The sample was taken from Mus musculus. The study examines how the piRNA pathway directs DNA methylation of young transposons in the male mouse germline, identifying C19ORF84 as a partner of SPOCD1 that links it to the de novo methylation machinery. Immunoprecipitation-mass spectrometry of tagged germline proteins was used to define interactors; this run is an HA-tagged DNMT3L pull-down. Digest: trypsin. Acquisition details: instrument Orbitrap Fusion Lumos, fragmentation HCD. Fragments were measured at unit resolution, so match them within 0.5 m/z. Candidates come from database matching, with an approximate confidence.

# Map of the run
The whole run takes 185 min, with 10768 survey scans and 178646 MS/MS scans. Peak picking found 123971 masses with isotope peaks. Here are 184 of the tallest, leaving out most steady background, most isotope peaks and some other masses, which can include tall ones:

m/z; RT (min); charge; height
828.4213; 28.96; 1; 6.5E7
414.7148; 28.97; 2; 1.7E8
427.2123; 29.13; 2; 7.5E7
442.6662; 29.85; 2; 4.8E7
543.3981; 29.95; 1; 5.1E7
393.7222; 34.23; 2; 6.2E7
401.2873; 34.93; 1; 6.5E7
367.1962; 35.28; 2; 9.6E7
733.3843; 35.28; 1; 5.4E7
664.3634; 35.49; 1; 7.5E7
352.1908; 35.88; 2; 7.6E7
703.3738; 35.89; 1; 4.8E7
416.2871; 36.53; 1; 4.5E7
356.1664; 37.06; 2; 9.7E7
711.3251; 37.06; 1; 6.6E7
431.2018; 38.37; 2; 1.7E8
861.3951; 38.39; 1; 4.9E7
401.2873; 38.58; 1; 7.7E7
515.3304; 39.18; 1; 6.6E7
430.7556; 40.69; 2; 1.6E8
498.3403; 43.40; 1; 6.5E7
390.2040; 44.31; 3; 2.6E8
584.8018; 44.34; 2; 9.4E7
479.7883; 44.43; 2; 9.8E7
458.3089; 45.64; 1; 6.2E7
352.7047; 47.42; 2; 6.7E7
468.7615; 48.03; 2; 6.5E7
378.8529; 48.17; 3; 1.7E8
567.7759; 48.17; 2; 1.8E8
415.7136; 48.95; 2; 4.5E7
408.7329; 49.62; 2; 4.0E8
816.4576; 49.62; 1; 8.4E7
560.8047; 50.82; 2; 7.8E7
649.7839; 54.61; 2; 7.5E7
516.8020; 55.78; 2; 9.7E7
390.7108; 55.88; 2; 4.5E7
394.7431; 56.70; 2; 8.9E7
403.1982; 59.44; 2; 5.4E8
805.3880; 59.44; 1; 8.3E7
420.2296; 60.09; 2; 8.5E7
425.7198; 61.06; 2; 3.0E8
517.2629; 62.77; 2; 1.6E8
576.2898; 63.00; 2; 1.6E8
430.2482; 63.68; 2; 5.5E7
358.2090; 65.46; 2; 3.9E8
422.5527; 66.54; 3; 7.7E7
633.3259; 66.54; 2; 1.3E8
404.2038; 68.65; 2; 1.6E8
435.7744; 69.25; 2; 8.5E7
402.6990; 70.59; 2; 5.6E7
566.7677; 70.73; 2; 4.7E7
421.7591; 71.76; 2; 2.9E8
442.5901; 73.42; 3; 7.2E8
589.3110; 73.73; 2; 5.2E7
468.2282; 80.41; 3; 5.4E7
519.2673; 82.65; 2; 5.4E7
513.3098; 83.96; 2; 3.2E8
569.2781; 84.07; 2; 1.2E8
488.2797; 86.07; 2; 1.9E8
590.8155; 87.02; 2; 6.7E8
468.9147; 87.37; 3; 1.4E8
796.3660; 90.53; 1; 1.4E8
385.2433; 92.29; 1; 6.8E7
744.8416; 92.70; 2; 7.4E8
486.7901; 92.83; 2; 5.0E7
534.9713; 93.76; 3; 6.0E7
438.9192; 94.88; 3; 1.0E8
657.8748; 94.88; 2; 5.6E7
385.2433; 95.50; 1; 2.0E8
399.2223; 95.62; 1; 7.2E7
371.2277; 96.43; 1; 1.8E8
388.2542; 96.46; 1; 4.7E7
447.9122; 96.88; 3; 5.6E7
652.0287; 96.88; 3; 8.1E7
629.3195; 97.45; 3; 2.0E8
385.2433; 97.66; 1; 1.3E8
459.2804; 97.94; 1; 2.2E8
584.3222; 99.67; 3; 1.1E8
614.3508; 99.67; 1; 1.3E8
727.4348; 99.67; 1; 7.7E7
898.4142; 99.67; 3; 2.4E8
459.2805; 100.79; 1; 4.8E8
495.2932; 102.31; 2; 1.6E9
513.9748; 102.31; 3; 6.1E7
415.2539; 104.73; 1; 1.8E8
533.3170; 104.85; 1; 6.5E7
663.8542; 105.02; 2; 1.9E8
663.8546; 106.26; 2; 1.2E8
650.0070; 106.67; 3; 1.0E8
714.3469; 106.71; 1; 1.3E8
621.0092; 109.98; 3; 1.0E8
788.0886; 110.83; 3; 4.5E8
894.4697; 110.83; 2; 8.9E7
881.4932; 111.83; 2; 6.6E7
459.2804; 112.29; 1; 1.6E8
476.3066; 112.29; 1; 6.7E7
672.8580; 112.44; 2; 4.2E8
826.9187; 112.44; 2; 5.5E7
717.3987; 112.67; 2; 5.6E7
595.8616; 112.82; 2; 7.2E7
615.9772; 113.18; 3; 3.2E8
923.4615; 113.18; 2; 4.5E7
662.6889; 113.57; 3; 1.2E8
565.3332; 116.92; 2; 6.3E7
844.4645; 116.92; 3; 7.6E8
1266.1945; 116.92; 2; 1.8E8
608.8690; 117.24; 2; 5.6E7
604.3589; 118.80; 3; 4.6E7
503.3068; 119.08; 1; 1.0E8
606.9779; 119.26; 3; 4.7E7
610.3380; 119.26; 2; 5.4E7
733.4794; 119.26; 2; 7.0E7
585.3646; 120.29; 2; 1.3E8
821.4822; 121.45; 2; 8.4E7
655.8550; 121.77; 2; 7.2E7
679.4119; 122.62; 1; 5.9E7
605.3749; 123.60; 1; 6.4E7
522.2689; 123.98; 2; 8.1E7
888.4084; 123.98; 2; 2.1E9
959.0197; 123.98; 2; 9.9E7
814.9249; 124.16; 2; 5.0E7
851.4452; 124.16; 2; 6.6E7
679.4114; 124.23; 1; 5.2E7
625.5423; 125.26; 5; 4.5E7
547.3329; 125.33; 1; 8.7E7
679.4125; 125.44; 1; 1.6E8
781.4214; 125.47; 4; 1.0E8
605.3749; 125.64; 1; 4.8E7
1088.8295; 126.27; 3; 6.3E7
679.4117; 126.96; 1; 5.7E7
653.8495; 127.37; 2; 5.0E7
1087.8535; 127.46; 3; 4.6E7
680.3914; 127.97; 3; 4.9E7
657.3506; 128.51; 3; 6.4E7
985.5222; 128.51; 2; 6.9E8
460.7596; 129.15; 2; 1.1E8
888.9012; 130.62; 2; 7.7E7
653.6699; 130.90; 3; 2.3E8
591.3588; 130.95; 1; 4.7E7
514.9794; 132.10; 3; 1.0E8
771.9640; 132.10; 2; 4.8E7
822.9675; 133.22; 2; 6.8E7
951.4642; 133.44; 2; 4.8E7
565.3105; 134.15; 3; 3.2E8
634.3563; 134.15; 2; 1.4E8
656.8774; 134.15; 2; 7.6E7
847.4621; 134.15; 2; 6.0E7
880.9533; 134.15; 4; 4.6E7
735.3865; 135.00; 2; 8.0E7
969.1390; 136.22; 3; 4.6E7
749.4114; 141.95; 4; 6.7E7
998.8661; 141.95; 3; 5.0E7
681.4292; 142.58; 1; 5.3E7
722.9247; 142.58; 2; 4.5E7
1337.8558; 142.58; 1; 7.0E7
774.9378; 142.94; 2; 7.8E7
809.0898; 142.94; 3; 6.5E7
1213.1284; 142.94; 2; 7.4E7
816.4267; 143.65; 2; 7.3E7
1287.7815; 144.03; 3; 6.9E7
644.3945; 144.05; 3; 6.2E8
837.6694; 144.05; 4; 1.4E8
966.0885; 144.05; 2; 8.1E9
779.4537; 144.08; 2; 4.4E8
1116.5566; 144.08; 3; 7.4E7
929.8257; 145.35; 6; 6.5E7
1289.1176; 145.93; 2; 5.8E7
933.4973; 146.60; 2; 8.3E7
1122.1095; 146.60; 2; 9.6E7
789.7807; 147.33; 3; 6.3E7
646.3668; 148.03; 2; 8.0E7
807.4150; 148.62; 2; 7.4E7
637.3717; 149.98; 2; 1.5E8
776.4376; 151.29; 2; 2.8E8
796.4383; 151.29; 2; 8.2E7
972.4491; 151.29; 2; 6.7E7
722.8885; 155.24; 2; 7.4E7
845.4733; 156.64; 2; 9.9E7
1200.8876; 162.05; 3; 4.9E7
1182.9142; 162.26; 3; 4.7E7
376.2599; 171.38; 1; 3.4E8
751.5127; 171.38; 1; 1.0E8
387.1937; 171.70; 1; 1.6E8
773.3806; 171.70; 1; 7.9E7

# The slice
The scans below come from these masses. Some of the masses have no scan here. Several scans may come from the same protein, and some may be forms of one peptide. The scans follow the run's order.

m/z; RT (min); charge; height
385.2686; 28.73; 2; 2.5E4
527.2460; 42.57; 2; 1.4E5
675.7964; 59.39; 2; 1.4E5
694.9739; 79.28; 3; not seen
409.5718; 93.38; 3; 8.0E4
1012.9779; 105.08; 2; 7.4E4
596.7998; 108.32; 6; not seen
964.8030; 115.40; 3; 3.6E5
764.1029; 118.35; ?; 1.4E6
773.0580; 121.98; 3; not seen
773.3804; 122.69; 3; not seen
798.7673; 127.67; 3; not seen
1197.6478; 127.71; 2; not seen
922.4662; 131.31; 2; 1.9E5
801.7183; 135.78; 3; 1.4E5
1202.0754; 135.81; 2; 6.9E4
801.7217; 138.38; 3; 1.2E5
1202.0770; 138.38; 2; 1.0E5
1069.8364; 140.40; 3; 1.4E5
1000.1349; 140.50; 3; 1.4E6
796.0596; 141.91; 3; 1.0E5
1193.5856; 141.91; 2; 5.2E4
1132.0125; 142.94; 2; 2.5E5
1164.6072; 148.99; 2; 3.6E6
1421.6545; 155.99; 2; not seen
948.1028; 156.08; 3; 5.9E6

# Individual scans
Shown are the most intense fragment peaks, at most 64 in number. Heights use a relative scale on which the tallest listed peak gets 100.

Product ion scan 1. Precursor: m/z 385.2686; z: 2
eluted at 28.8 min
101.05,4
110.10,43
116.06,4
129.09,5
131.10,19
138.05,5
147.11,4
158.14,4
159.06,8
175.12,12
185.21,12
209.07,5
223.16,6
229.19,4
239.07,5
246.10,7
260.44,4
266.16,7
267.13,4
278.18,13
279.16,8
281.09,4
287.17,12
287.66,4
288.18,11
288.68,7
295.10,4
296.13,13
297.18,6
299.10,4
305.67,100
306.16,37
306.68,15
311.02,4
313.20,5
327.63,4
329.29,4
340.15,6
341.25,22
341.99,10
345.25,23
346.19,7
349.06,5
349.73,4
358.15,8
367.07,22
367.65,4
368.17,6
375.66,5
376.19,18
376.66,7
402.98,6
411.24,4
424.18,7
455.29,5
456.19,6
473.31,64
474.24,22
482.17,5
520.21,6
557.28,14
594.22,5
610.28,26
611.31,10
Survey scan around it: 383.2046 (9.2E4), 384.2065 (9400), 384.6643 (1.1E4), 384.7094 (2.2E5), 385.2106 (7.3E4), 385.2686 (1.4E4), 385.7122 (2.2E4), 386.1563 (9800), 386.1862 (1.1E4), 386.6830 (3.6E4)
Putative IDs: unidentified

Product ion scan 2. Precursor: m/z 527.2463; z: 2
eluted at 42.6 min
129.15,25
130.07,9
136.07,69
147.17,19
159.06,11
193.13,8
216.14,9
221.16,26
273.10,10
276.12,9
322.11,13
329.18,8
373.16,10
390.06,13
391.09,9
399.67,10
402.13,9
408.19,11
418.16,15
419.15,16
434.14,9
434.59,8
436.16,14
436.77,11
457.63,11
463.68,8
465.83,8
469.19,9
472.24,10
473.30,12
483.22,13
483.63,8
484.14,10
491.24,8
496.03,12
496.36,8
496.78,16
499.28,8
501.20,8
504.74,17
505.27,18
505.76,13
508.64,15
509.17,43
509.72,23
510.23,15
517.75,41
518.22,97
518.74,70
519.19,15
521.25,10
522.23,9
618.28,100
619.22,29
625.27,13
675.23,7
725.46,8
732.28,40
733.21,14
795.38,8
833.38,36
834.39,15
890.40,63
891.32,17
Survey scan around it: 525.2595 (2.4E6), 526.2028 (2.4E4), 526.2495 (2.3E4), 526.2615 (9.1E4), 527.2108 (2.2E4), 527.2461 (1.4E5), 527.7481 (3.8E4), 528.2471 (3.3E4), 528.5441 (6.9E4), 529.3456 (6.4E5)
Putative IDs:
1. YGTNPSTGEK [firm]
From: RING-type E3 ubiquitin-protein ligase PPIL2 (Ppil2, Q9D787)
Fragment ions: 147.17 is y1, 276.12 is y2, 434.14 is y4, 521.25 is y5, 618.28 is y6, 732.28 is y7, 833.38 is y8, 890.40 is y9, 221.16 is b2, 322.11 is b3, 436.16 is b4, 418.16 is b4-H2O, 419.15 is b4-NH3, 193.13 is a2, 408.19 is a4, 505.27 is a5, 518.22 is precursor-H2O++, 619.22 is y6 13C, 733.21 is y7 13C, 834.39 is y8 13C, 891.32 is y9 13C

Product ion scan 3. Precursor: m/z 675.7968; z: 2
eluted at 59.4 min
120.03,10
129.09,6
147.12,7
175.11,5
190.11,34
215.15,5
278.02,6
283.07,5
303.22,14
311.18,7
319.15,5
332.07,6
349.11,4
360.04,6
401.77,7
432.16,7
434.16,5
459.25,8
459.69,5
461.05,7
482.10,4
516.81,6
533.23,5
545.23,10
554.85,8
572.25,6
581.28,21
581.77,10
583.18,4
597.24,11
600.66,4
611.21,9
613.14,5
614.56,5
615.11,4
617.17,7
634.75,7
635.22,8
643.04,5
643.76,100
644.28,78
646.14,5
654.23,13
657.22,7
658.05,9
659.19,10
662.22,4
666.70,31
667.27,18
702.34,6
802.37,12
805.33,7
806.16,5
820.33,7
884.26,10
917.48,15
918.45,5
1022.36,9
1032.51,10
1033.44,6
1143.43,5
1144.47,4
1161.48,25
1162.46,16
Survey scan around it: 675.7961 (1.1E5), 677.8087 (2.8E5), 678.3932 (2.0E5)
Putative IDs:
1. (ac)-M(ox)EDDQELERK [firm]
From: DNA-directed RNA polymerases I and III subunit RPAC2 (Polr1d, P97304)
Fragment ions: 147.12 is y1, 303.22 is y2, 432.16 is y3, 545.23 is y4, 802.37 is y6, 401.77 is y6++, 917.48 is y7, 459.25 is y7++, 1032.51 is y8, 516.81 is y8++, 1161.48 is y9, 581.28 is y9++, 190.11 is b1, 319.15 is b2, 434.16 is b3, 129.09 is y1-H2O, 659.19 is b5-H2O, 666.70 is precursor-H2O++, 918.45 is y7 13C, 1033.44 is y8 13C, 1162.46 is y9 13C

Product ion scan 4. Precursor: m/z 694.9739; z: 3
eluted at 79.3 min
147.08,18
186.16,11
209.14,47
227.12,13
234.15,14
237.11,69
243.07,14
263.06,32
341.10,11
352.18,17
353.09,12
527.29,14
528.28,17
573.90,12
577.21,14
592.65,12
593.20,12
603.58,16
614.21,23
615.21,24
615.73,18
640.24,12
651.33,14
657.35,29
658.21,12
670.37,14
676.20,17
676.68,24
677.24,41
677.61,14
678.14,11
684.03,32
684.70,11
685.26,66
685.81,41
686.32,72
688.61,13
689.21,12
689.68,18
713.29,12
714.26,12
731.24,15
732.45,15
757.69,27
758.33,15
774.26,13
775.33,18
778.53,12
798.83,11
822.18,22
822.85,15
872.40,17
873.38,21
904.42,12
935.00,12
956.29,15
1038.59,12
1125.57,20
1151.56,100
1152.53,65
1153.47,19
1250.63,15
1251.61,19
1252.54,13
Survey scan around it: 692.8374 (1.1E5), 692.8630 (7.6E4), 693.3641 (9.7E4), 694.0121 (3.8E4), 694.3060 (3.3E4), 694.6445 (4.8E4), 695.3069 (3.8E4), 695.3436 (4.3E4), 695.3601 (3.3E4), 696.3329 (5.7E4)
Putative IDs:
1. NPEVEFC(cam)GYTTTHPSESK [good]
From: DNA-directed RNA polymerases I and III subunit RPAC2 (Polr1d, P97304)
Fragment ions: 147.08 is y1, 234.15 is y2, 757.69 is y13++, 822.85 is y14++, 341.10 is b3, 684.03 is y12++ or y6, 689.21 is precursor-H2O+++

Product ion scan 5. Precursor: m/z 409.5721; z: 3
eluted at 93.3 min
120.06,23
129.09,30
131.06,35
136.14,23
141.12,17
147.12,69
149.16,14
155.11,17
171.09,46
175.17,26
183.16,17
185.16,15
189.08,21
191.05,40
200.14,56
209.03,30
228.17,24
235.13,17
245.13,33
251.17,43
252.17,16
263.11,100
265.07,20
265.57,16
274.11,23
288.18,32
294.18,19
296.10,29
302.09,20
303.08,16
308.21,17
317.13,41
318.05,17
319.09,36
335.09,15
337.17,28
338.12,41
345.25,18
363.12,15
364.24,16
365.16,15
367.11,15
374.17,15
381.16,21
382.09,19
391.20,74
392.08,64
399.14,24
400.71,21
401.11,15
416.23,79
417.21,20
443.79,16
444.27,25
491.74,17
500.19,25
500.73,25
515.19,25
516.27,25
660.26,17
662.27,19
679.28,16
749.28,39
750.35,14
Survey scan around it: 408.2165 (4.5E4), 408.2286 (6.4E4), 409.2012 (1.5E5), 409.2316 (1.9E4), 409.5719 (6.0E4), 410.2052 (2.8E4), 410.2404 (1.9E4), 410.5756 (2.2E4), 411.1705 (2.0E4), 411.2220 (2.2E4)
Putative IDs:
1. NILHSFVQLR [good]
From: Exocyst complex component 5 (Exoc5, Q3TPX4)
Fragment ions: 175.17 is y1, 288.18 is y2, 416.23 is y3, 515.19 is y4, 662.27 is y5, 749.28 is y6, 443.79 is y7++, 500.19 is y8++, 228.17 is b2, 200.14 is a2, 120.06 is imm. F, 417.21 is y3 13C, 750.35 is y6 13C

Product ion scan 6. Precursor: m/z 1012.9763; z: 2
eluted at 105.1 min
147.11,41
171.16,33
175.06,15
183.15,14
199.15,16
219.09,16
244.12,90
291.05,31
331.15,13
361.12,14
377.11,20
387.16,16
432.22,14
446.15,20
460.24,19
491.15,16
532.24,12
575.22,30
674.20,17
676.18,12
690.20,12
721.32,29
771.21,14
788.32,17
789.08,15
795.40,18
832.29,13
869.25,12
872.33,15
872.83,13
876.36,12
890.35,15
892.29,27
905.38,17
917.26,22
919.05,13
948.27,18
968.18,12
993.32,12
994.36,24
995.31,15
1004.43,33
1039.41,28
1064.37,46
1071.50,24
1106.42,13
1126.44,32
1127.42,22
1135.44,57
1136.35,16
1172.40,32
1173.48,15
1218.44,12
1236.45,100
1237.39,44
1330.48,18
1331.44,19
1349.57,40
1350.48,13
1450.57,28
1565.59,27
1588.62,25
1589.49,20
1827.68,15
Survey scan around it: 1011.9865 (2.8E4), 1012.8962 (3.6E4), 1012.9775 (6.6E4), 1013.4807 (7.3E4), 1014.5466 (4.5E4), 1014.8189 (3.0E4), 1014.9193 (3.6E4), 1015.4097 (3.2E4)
Putative IDs:
1. VVGGFDTLTAM(ox)ENVESDPK [firm]
From: RING-type E3 ubiquitin-protein ligase PPIL2 (Ppil2, Q9D787)
Fragment ions: 147.11 is y1, 244.12 is y2, 446.15 is y4, 674.20 is y6, 788.32 is y7, 917.26 is y8, 1064.37 is y9, 1135.44 is y10, 1236.45 is y11, 1349.57 is y12, 1565.59 is y14, 199.15 is b2, 460.24 is b5, 676.18 is b7, 890.35 is b9, 1218.44 is y11-H2O, 1331.44 is y12-H2O, 876.36 is y16-H2O++, 872.33 is b9-H2O, 171.16 is a2, 432.22 is a5, 575.22 is y5 or b6, 771.21 is y7-NH3 or b8-H2O, 1450.57 is y13 or b14, 1136.35 is y10 13C, 1237.39 is y11 13C, 1350.48 is y12 13C

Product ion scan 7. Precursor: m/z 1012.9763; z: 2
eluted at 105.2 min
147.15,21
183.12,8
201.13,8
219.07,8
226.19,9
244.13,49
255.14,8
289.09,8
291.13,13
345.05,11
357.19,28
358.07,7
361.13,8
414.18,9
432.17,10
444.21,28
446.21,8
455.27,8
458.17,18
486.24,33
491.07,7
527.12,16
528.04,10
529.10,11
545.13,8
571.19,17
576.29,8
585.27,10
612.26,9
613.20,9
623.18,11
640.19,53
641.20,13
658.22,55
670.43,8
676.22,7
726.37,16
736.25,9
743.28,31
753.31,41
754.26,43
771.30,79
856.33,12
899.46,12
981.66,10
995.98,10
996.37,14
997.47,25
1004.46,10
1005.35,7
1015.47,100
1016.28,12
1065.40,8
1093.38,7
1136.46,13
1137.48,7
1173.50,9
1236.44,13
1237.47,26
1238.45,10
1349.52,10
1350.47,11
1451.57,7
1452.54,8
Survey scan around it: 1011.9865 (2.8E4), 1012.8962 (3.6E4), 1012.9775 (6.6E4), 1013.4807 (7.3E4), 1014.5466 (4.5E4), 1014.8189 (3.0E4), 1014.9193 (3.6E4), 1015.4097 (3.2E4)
The same precursor as scan 6 and at about the same time. Shared peaks include that scan's b7, y1, y2, y4, y11 and y12.
Putative IDs:
1. VVGGFDTLTAM(ox)ENVESDPK [good]
From: RING-type E3 ubiquitin-protein ligase PPIL2 (Ppil2, Q9D787)
Fragment ions: 147.15 is y1, 244.13 is y2, 446.21 is y4, 1236.44 is y11, 1349.52 is y12, 676.22 is b7, 1237.47 is b12, 226.19 is y2-H2O, 658.22 is b7-H2O, 771.30 is b8-H2O, 432.17 is a5, 1238.45 is b12 13C

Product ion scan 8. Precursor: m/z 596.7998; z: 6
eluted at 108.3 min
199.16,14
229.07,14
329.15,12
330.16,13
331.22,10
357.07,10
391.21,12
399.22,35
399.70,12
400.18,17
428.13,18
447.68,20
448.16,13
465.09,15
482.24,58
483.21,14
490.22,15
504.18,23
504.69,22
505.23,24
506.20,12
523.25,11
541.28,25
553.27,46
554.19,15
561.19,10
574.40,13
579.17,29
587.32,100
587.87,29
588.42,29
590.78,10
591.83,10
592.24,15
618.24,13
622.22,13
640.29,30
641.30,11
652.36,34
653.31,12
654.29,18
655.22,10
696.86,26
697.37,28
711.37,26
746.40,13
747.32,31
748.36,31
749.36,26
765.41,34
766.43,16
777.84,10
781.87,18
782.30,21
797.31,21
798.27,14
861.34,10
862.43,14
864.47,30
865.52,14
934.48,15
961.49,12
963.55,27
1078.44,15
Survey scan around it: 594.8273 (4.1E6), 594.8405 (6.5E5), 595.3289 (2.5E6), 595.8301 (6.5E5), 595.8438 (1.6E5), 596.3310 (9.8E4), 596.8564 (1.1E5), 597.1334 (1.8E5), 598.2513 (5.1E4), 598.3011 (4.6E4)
Putative IDs:
1. RPHDYQPLPGM(ox)SENPSVYVPGVVSTVVPDSAHK [good]
From: Splicing factor U2AF 65 kDa subunit (U2af2, P26369)
Fragment ions: 654.29 is y6, 391.21 is b3, 797.31 is b6, 399.22 is b6++, 447.68 is b7++, 553.27 is b9++, 961.49 is b17++, 652.36 is b5-NH3, 653.31 is b5-NH3 13C, 655.22 is y6 13C

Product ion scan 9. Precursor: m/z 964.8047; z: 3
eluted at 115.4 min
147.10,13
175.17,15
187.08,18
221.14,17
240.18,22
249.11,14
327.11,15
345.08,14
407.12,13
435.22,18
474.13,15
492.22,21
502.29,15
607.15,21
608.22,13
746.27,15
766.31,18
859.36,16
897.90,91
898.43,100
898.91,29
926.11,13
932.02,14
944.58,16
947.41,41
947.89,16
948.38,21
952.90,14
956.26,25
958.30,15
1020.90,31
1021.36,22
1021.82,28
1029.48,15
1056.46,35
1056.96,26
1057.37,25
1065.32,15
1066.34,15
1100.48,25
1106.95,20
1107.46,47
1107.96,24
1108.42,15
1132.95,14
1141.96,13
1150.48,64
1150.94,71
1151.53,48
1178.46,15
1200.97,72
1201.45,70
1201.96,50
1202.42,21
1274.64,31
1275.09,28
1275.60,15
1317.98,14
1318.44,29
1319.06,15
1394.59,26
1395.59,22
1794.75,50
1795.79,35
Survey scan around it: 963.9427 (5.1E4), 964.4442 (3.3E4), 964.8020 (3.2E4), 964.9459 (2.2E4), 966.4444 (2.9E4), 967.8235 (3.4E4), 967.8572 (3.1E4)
Putative IDs:
1. VSASFTSTAM(ox)VPETTHEAAVIDEDVLR [firm]
From: RING-type E3 ubiquitin-protein ligase PPIL2 (Ppil2, Q9D787)
Fragment ions: 175.17 is y1, 502.29 is y4, 746.27 is y6, 859.36 is y7, 958.30 is y8, 1029.48 is y9, 1100.48 is y10, 1794.75 is y16, 898.43 is y16++, 947.41 is y17++, 1020.90 is y18++, 1056.46 is y19++, 1107.46 is y20++, 1150.94 is y21++, 1200.97 is y22++, 1274.64 is y23++, 1318.44 is y24++, 932.02 is y26+++, 187.08 is b2, 345.08 is b4, 492.22 is b5, 240.18 is b3-H2O, 327.11 is b4-H2O, 474.13 is b5-H2O, 1795.79 is y16 13C

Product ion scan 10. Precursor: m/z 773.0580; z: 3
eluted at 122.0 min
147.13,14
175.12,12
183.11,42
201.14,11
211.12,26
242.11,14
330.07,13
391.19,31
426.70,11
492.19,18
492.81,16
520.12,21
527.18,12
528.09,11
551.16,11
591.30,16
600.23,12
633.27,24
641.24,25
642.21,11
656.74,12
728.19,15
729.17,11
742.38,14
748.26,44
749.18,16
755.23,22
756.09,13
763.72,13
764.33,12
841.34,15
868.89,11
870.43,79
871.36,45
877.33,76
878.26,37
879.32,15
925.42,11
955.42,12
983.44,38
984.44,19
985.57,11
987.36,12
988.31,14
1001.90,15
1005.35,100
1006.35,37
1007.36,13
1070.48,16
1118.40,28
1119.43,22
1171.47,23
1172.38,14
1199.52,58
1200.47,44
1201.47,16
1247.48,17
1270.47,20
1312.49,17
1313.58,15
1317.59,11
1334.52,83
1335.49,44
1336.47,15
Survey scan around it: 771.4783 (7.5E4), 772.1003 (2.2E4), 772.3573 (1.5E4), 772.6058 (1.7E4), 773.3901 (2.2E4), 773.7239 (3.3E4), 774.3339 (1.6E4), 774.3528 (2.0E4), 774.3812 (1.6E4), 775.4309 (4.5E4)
Putative IDs:
1. IRELETQISELQEDLESER [firm]
From: Myosin-9 (Myh9, Q8VDD5)
Fragment ions: 175.12 is y1, 391.19 is y3, 520.12 is y4, 633.27 is y5, 748.26 is y6, 877.33 is y7, 1005.35 is y8, 1118.40 is y9, 1247.48 is y10, 1334.52 is y11, 641.24 is b5, 742.38 is b6, 870.43 is b7, 983.44 is b8, 492.19 is b8++, 1070.48 is b9, 1199.52 is b10, 600.23 is b10++, 1312.49 is b11, 656.74 is b11++, 987.36 is y8-H2O, 988.31 is y8-NH3, 591.30 is b10-H2O++, 242.11 is a2, 642.21 is b5 13C, 749.18 is y6 13C, 871.36 is b7 13C, 878.26 is y7 13C, 984.44 is b8 13C, 1006.35 is y8 13C, 1119.43 is y9 13C, 1200.47 is b10 13C, 1313.58 is b11 13C, 1335.49 is y11 13C

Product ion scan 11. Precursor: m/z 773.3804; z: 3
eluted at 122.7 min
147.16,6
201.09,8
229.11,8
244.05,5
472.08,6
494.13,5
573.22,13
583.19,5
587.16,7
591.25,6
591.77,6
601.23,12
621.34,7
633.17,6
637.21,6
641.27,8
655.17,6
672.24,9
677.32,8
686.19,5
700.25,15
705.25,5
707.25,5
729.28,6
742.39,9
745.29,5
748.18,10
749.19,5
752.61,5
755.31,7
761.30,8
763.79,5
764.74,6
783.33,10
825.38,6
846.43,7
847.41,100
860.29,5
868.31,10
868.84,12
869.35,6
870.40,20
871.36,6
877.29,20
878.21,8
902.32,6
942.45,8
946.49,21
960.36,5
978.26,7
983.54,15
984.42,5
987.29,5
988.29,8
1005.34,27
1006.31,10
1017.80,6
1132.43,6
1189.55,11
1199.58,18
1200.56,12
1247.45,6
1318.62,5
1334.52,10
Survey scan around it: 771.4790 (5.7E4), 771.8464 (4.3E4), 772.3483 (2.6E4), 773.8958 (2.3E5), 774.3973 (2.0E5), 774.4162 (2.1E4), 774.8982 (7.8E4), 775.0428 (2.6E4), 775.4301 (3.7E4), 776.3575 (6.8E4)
Putative IDs:
1. IRELETQISELQEDLESER selected as M+1 [tentative]
2. IRELETQ(deam)ISELQEDLESER [speculative]
3. IRELETQISELQ(deam)EDLESER [speculative]
From: Myosin-9 (Myh9, Q8VDD5)
Fragment ions under the best match: 633.17 is y5, 748.18 is y6, 877.29 is y7, 1005.34 is y8, 1247.45 is y10, 1334.52 is y11, 641.27 is b5, 742.39 is b6, 870.40 is b7, 983.54 is b8, 1199.58 is b10, 860.29 is y7-NH3, 987.29 is y8-H2O, 988.29 is y8-NH3, 591.25 is b10-H2O++, 749.19 is y6 13C, 871.36 is b7 13C, 878.21 is y7 13C, 984.42 is b8 13C, 1006.31 is y8 13C, 1200.56 is b10 13C

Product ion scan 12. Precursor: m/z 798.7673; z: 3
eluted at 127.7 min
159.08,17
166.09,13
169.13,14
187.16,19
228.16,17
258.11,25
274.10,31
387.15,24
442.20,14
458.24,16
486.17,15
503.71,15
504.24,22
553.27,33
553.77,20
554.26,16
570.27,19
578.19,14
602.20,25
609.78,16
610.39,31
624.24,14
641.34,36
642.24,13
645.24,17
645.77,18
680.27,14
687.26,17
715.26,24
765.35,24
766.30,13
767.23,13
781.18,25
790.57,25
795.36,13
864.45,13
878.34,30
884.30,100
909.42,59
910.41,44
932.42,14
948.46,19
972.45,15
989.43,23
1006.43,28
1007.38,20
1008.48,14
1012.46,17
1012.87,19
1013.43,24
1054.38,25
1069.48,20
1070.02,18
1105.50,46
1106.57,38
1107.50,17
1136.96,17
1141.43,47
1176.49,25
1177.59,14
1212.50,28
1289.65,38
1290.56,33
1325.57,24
Putative IDs:
1. LGGLTQAPGNPVLAVQINQDKNF [firm]
From: Splicing factor U2AF 65 kDa subunit (U2af2, P26369)
Fragment ions: 166.09 is y1, 765.35 is y6, 878.34 is y7, 1176.49 is y10, 1141.43 is y22++, 228.16 is b3, 442.20 is b5, 570.27 is b6, 641.34 is b7, 795.36 is b9, 909.42 is b10, 609.78 is b13++, 624.24 is b7-NH3, 503.71 is b11++ or y8++, 553.77 is b12++ or y9++, 645.24 is y11++ or b14++, 989.43 is y8-NH3 or b11-NH3, 1006.43 is y8 or b11, 1105.50 is y9 or b12, 1289.65 is y11 or b14, 642.24 is b7 13C, 766.30 is y6 13C, 910.41 is b10 13C, 1177.59 is y10 13C

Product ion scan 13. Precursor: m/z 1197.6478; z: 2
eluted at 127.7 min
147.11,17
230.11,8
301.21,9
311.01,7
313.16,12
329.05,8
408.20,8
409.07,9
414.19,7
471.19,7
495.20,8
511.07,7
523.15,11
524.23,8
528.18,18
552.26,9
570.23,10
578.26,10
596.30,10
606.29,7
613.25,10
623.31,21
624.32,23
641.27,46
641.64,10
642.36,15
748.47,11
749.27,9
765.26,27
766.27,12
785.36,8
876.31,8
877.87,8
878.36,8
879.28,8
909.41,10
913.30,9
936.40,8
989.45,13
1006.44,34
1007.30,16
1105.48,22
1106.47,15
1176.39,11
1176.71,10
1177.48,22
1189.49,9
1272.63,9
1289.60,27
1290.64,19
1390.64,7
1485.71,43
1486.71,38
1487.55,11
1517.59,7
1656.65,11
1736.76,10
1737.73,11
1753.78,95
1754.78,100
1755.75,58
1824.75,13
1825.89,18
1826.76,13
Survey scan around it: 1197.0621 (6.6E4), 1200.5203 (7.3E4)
Same neutral mass as scan 12, at another charge and at about the same time. Recurring here: that scan's b6, b7, b10, y6, y7 and y10.
Putative IDs:
1. LGGLTQAPGNPVLAVQINQDKNF [firm]
From: Splicing factor U2AF 65 kDa subunit (U2af2, P26369)
Fragment ions: 408.20 is y3, 523.15 is y4, 765.26 is y6, 878.36 is y7, 1176.39 is y10, 1485.71 is y13, 1656.65 is y15, 1753.78 is y16, 877.87 is y16++, 1824.75 is y17, 570.23 is b6, 641.27 is b7, 909.41 is b10, 1736.76 is y16-NH3, 552.26 is b6-H2O, 623.31 is b7-H2O, 624.32 is b7-NH3, 989.45 is b11-NH3, 1272.63 is b14-NH3, 313.16 is a4, 414.19 is a5, 613.25 is a7, 1006.44 is y8 or b11, 1105.48 is y9 or b12, 1289.60 is y11 or b14, 766.27 is y6 13C, 1486.71 is y13 13C, 1737.73 is y16-NH3 13C, 1754.78 is y16 13C

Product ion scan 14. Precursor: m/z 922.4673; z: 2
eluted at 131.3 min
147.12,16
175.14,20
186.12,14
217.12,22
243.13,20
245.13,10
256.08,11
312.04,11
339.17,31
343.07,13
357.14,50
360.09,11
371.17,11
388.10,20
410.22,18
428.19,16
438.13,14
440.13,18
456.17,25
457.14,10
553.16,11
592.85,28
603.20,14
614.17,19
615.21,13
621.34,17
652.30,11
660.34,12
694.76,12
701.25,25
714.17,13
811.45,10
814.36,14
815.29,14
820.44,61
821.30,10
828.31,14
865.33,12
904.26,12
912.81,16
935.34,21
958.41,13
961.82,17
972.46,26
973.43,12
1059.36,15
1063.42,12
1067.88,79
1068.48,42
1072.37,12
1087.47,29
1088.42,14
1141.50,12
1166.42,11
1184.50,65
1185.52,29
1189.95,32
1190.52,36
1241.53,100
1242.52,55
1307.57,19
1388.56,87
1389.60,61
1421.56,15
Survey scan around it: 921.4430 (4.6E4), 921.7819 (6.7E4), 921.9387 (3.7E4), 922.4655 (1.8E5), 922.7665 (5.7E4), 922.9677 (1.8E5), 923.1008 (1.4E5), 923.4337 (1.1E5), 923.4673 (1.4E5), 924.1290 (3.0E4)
Putative IDs:
1. ELNVFGPN(deam)GTLSPDLNR [good]
From: G protein-coupled receptor kinase 5 (Grk5, Q8VEB1)
Fragment ions: 175.14 is y1, 614.17 is y5, 701.25 is y6, 814.36 is y7, 972.46 is y9, 1087.47 is y10, 1184.50 is y11, 592.85 is y11++, 1241.53 is y12, 621.34 is y12++, 1388.56 is y13, 694.76 is y13++, 243.13 is b2, 357.14 is b3, 456.17 is b4, 603.20 is b5, 660.34 is b6, 339.17 is b3-H2O, 438.13 is b4-H2O, 428.19 is a4, 457.14 is b4 13C, 973.43 is y9 13C, 1088.42 is y10 13C, 1185.52 is y11 13C, 1242.52 is y12 13C, 1389.60 is y13 13C

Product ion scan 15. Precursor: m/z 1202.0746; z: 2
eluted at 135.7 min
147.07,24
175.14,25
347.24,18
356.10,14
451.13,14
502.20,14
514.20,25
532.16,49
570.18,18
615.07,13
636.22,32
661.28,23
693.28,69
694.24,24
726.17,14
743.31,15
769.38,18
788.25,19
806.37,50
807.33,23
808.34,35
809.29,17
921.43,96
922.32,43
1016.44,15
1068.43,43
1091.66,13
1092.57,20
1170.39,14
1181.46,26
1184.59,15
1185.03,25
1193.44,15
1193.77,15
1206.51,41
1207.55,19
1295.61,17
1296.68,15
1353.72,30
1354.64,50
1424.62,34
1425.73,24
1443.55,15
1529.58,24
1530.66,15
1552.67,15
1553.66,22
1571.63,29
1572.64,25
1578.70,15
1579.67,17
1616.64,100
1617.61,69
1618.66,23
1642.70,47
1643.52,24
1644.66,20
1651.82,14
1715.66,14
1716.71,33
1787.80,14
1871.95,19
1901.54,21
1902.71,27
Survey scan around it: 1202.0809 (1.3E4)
Putative IDs:
1. SVDETTQAM(ox)AFDGIIFQ(deam)GQSLK [good]
2. SVDETTQAM(ox)AFDGIIFQGQ(deam)SLK [speculative]
Too few site-determining ions to place the modification firmly.
From: Splicing factor U2AF 65 kDa subunit (U2af2, P26369)
Fragment ions under the best match: 147.07 is y1, 347.24 is y3, 661.28 is y6, 808.34 is y7, 921.43 is y8, 1091.66 is y10, 1206.51 is y11, 1353.72 is y12, 1424.62 is y13, 1571.63 is y14, 1642.70 is y15, 1871.95 is y17, 1016.44 is y9-H2O, 1553.66 is y14-H2O, 615.07 is b6-H2O, 743.31 is b7-H2O, 1578.70 is b15-NH3, 514.20 is y5-H2O or b5-H2O, 532.16 is y5 or b5, 809.29 is y7 13C, 922.32 is y8 13C, 1207.55 is y11 13C, 1425.73 is y13 13C, 1572.64 is y14 13C, 1579.67 is b15-NH3 13C, 1643.52 is y15 13C

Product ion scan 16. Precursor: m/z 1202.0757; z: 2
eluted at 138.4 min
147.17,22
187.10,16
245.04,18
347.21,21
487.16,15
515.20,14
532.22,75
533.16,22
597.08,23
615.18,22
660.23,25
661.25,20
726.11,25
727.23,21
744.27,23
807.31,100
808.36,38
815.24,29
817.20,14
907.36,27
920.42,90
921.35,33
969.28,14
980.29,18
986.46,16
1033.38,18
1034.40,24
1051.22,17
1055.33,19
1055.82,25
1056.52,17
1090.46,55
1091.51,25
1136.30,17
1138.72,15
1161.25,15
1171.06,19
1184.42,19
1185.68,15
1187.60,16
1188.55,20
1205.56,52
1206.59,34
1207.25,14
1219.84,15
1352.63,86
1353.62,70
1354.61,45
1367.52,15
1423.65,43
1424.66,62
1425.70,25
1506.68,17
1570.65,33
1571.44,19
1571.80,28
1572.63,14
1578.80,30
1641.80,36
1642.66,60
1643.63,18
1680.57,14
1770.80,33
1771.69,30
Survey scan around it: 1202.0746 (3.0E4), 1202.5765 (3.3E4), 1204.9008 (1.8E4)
Putative IDs:
1. SVDETTQ(deam)AM(ox)AFDGIIFQGQSLK [good]
From: Splicing factor U2AF 65 kDa subunit (U2af2, P26369)
Fragment ions: 147.17 is y1, 347.21 is y3, 532.22 is y5, 660.23 is y6, 807.31 is y7, 920.42 is y8, 1090.46 is y10, 1205.56 is y11, 1352.63 is y12, 1423.65 is y13, 1570.65 is y14, 1641.80 is y15, 1770.80 is y16, 187.10 is b2, 980.29 is b9, 1051.22 is b10, 515.20 is y5-NH3, 1187.60 is y11-H2O, 1188.55 is y11-NH3, 615.18 is b6-H2O, 744.27 is b7-H2O, 815.24 is b8-H2O, 1034.40 is b10-NH3, 1033.38 is b10-H2O or y9, 533.16 is y5 13C, 808.36 is y7 13C, 921.35 is y8 13C, 1091.51 is y10 13C, 1206.59 is y11 13C, 1353.62 is y12 13C, 1771.69 is y16 13C

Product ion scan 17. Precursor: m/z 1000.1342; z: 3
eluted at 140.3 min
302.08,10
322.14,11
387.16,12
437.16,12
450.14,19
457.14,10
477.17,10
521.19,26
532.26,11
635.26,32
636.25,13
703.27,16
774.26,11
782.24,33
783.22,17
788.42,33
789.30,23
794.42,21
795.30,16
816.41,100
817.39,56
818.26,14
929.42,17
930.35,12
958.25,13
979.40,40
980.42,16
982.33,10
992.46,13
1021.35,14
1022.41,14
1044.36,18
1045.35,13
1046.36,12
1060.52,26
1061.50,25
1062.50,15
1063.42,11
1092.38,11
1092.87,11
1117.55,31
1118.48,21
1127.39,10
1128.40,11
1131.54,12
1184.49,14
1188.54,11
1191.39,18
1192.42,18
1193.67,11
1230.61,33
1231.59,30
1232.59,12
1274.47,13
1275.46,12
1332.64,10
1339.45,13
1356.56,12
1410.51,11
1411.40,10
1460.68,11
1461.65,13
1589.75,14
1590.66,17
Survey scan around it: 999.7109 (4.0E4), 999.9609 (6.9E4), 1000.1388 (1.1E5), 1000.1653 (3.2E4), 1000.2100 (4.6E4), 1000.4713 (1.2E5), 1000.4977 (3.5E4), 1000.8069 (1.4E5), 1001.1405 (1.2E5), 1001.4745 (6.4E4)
Putative IDs:
1. RLYVGNIPFGITEEAMM(diox)DFFNAQM(ox)R [tentative]
2. RLYVGNIPFGITEEAM(diox)MDFFNAQM(ox)R [tentative]
Too few site-determining ions to place the modification firmly.
From: Splicing factor U2AF 65 kDa subunit (U2af2, P26369)
Fragment ions under the best match: 322.14 is y2, 450.14 is y3, 521.19 is y4, 635.26 is y5, 782.24 is y6, 929.42 is y7, 1044.36 is y8, 1092.38 is y18++, 532.26 is b4, 703.27 is b6, 816.41 is b7, 457.14 is b8++, 1060.52 is b9, 1117.55 is b10, 1230.61 is b11, 1460.68 is b13, 1589.75 is b14, 788.42 is a7, 636.25 is y5 13C, 783.22 is y6 13C, 817.39 is b7 13C, 930.35 is y7 13C, 1045.35 is y8 13C, 1118.48 is b10 13C, 1231.59 is b11 13C, 1590.66 is b14 13C

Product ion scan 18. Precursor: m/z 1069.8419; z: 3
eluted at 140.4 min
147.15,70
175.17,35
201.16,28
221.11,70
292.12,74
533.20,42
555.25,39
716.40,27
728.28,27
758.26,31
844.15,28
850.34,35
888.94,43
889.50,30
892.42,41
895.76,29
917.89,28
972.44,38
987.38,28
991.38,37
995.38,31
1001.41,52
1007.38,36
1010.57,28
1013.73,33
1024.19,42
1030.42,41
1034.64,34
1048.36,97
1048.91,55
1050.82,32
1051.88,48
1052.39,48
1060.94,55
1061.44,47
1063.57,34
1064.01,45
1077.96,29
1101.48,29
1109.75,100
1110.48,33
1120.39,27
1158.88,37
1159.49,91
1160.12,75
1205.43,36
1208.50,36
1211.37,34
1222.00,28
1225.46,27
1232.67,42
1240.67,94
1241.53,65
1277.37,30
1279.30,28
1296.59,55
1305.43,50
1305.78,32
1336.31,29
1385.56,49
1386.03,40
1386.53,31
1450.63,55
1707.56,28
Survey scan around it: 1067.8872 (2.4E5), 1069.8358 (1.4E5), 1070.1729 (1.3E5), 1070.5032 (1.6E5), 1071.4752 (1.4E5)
Putative IDs:
1. GYAFC(cam)EYVDINVTDQAIAGLN(deam)GM(ox)QLGDKK [good]
From: Splicing factor U2AF 65 kDa subunit (U2af2, P26369)
Fragment ions: 147.15 is y1, 892.42 is y8, 1007.38 is y9, 1120.39 is y10, 995.38 is y19++, 1051.88 is y20++, 1109.75 is y21++, 1159.49 is y22++, 1240.67 is y23++, 1305.43 is y24++, 1385.56 is y25++, 221.11 is b2, 292.12 is b3, 728.28 is b6, 1101.48 is b20++, 917.89 is y25-H2O+++, 1064.01 is precursor-H2O+++

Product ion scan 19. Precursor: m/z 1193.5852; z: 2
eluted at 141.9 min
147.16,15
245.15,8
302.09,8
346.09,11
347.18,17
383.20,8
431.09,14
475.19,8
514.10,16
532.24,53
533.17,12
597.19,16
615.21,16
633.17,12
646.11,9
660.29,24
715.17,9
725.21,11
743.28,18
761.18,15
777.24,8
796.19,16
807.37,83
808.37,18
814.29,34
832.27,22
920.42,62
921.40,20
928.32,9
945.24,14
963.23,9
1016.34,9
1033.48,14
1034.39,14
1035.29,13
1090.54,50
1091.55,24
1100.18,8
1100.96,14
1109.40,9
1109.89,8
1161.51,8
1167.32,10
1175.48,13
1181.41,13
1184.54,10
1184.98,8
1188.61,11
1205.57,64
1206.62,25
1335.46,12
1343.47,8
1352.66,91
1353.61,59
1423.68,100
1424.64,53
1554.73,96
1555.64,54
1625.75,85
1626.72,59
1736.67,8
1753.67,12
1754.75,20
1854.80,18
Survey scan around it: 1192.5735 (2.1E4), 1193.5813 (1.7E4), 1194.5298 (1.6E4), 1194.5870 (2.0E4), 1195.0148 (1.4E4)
Compared with scan 15, this peptide measures about 16.98 Da lighter. Shared peaks include scan 15's y1 and y3. Moved by the same mass: scan 15's y14 to 1554.73, y15 to 1625.75.
Putative IDs:
1. SVDETTQAMAFDGIIFQGQSLK [firm]
From: Splicing factor U2AF 65 kDa subunit (U2af2, P26369)
Fragment ions: 147.16 is y1, 347.18 is y3, 475.19 is y4, 532.24 is y5, 660.29 is y6, 807.37 is y7, 920.42 is y8, 1033.48 is y9, 1090.54 is y10, 1205.57 is y11, 1352.66 is y12, 1423.68 is y13, 1554.73 is y14, 1625.75 is y15, 1100.96 is y20++, 302.09 is b3, 431.09 is b4, 633.17 is b6, 761.18 is b7, 832.27 is b8, 963.23 is b9, 1034.39 is b10, 1181.41 is b11, 1188.61 is y11-NH3, 1736.67 is y16-NH3, 514.10 is b5-H2O, 615.21 is b6-H2O, 743.28 is b7-H2O, 814.29 is b8-H2O, 945.24 is b9-H2O, 1016.34 is b10-H2O, 1335.46 is b13-H2O, 1854.80 is b17 or y17, 1184.54 is precursor-H2O++, 533.17 is y5 13C, 808.37 is y7 13C, 921.40 is y8 13C, 1091.55 is y10 13C, 1206.62 is y11 13C, 1353.61 is y12 13C, 1424.64 is y13 13C, 1555.64 is y14 13C, 1626.72 is y15 13C

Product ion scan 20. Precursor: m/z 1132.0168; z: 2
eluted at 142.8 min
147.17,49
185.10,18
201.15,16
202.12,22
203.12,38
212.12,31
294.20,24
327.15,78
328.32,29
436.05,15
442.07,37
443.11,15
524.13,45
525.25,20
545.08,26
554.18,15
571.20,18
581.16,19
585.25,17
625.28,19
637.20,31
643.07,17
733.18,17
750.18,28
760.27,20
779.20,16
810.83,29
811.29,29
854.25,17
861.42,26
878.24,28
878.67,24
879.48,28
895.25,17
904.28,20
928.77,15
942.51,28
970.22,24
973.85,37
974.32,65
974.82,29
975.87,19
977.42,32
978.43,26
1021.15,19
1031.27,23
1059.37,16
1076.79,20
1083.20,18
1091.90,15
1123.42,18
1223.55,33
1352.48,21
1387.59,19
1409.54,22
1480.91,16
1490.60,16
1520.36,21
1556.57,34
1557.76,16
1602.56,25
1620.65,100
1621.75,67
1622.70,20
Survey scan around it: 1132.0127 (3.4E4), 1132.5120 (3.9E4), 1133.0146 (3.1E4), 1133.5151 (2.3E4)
Putative IDs:
1. NSDPNDPNGEM(ox)VVQLLDDFK [firm]
From: SRSF protein kinase 1 (Srpk1, O70551)
Fragment ions: 147.17 is y1, 294.20 is y2, 524.13 is y4, 637.20 is y5, 750.18 is y6, 878.24 is y7, 977.42 is y8, 1223.55 is y10, 1352.48 is y11, 1409.54 is y12, 1620.65 is y14, 810.83 is y14++, 974.32 is y17++, 1031.27 is y18++, 202.12 is b2, 643.07 is b6, 854.25 is b8, 733.18 is y6-NH3, 861.42 is y7-NH3, 525.25 is y4 13C, 1621.75 is y14 13C

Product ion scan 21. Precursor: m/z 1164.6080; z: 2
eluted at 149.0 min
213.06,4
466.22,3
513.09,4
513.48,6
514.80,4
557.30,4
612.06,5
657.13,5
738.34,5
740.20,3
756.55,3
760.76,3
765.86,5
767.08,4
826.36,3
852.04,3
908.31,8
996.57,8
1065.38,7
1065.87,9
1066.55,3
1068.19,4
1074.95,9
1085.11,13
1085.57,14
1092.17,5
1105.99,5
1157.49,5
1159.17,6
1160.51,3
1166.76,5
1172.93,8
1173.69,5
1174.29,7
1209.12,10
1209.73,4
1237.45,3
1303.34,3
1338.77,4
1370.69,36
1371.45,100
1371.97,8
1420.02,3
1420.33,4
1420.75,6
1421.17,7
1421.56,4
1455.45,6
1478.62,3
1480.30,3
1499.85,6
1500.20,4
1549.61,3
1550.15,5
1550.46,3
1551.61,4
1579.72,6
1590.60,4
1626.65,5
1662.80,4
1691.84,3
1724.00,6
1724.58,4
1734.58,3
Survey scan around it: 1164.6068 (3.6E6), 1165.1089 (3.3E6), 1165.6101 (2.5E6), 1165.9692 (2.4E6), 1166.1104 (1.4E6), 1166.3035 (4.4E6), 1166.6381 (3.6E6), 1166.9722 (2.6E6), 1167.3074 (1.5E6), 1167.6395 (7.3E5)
Putative IDs: unidentified

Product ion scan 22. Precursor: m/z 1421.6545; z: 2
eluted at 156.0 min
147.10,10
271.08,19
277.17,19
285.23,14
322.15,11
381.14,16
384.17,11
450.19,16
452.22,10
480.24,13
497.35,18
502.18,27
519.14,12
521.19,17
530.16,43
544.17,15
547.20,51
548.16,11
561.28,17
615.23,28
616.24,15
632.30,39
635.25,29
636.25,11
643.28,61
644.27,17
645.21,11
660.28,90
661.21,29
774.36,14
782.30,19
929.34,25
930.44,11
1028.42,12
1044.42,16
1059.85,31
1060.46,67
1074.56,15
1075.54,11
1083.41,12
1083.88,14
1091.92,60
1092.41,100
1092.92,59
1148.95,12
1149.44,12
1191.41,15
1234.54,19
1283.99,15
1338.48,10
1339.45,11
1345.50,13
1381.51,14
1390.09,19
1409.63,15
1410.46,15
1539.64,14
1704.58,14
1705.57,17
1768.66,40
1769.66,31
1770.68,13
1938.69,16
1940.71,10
Putative IDs:
1. LYVGNIPFGITEEAMM(diox)DFFNAQM(ox)R [tentative]
2. LYVGNIPFGITEEAM(diox)MDFFNAQM(ox)R [tentative]
Too few site-determining ions to place the modification firmly.
From: Splicing factor U2AF 65 kDa subunit (U2af2, P26369)
Fragment ions under the best match: 322.15 is y2, 450.19 is y3, 521.19 is y4, 635.25 is y5, 782.30 is y6, 929.34 is y7, 1044.42 is y8, 1338.48 is y10, 1409.63 is y11, 1768.66 is y14, 1938.69 is y16, 1092.41 is y18++, 1148.95 is y19++, 1234.54 is y21++, 1283.99 is y22++, 277.17 is b2, 547.20 is b5, 660.28 is b6, 1074.56 is b10, 530.16 is b5-NH3, 643.28 is b6-NH3, 519.14 is a5, 632.30 is a6, 548.16 is b5 13C, 636.25 is y5 13C, 644.27 is b6-NH3 13C, 661.21 is b6 13C, 930.44 is y7 13C, 1075.54 is b10 13C, 1339.45 is y10 13C, 1410.46 is y11 13C, 1769.66 is y14 13C

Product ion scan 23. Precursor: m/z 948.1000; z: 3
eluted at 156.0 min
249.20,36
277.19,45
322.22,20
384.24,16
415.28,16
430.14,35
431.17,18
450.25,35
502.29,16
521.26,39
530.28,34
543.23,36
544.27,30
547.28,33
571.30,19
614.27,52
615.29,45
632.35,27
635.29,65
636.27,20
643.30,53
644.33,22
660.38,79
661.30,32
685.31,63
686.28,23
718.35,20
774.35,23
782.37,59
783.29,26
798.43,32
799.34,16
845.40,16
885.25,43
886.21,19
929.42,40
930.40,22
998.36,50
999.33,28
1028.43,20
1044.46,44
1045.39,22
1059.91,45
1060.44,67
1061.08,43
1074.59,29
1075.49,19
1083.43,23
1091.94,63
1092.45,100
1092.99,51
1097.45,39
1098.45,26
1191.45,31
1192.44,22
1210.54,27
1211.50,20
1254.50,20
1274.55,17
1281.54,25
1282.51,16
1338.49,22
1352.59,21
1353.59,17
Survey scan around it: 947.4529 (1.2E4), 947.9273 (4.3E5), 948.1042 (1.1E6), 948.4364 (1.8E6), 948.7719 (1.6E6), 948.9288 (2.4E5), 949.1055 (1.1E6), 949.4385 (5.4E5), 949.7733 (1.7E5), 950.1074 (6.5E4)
Putative IDs:
1. LYVGNIPFGITEEAMM(diox)DFFNAQM(ox)R [tentative]
2. LYVGNIPFGITEEAM(diox)MDFFNAQM(ox)R [tentative]
Too few site-determining ions to place the modification firmly.
From: Splicing factor U2AF 65 kDa subunit (U2af2, P26369)
Fragment ions under the best match: 322.22 is y2, 450.25 is y3, 521.26 is y4, 635.29 is y5, 782.37 is y6, 929.42 is y7, 1044.46 is y8, 1338.49 is y10, 885.25 is y14++, 1092.45 is y18++, 277.19 is b2, 547.28 is b5, 660.38 is b6, 1074.59 is b10, 1274.55 is y22-H2O++, 415.28 is b4-H2O, 530.28 is b5-NH3, 249.20 is a2, 632.35 is a6, 1083.43 is y18-NH3++ or y18-H2O++, 636.27 is y5 13C, 661.30 is b6 13C, 783.29 is y6 13C, 930.40 is y7 13C, 1045.39 is y8 13C, 1075.49 is b10 13C

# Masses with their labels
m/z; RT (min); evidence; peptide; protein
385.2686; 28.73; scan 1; unknown; -
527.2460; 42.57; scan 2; YGTNPSTGEK; Ppil2
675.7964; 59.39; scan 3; (ac)-M(ox)EDDQELERK; Polr1d
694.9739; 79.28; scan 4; NPEVEFC(cam)GYTTTHPSESK; Polr1d
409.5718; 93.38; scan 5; NILHSFVQLR; Exoc5
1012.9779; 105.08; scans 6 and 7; VVGGFDTLTAM(ox)ENVESDPK; Ppil2
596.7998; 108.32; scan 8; RPHDYQPLPGM(ox)SENPSVYVPGVVSTVVPDSAHK; U2af2
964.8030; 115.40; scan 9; VSASFTSTAM(ox)VPETTHEAAVIDEDVLR; Ppil2
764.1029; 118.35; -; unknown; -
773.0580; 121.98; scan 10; IRELETQISELQEDLESER; Myh9
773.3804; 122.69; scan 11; IRELETQISELQEDLESER selected as M+1 (modification uncertain); Myh9
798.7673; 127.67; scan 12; LGGLTQAPGNPVLAVQINQDKNF; U2af2
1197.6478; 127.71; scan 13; LGGLTQAPGNPVLAVQINQDKNF; U2af2
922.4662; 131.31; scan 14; ELNVFGPN(deam)GTLSPDLNR; Grk5
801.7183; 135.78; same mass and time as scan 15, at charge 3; SVDETTQAM(ox)AFDGIIFQ(deam)GQSLK (site uncertain); U2af2
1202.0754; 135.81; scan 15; SVDETTQAM(ox)AFDGIIFQ(deam)GQSLK (site uncertain); U2af2
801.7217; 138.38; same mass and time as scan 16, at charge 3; SVDETTQ(deam)AM(ox)AFDGIIFQGQSLK; U2af2
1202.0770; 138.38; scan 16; SVDETTQ(deam)AM(ox)AFDGIIFQGQSLK; U2af2
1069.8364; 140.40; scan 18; GYAFC(cam)EYVDINVTDQAIAGLN(deam)GM(ox)QLGDKK; U2af2
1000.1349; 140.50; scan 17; RLYVGNIPFGITEEAMM(diox)DFFNAQM(ox)R (site uncertain); U2af2
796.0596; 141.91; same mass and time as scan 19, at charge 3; SVDETTQAMAFDGIIFQGQSLK; U2af2
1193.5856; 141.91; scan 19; SVDETTQAMAFDGIIFQGQSLK; U2af2
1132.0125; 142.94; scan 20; NSDPNDPNGEM(ox)VVQLLDDFK; Srpk1
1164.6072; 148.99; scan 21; unknown; -
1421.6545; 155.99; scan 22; LYVGNIPFGITEEAMM(diox)DFFNAQM(ox)R (site uncertain); U2af2
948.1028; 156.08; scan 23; LYVGNIPFGITEEAMM(diox)DFFNAQM(ox)R (site uncertain); U2af2

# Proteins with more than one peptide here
- Scans 2, 6, 7 and 9: 3 peptides of RING-type E3 ubiquitin-protein ligase PPIL2 (Ppil2, Q9D787). These scans cover residues 73-82, 246-272 and 400-418 of its 521 residues.
- Scans 3 and 4: 2 peptides of DNA-directed RNA polymerases I and III subunit RPAC2 (Polr1d, P97304). These scans cover residues 1-10 and 62-79 of its 133 residues.
- Scans 8, 12, 13, 15, 16, 17, 18, 19, 22 and 23: 6 peptides of Splicing factor U2AF 65 kDa subunit (U2af2, P26369). These scans cover residues 150-197, 204-225, 228-260 and 301-329 of its 475 residues.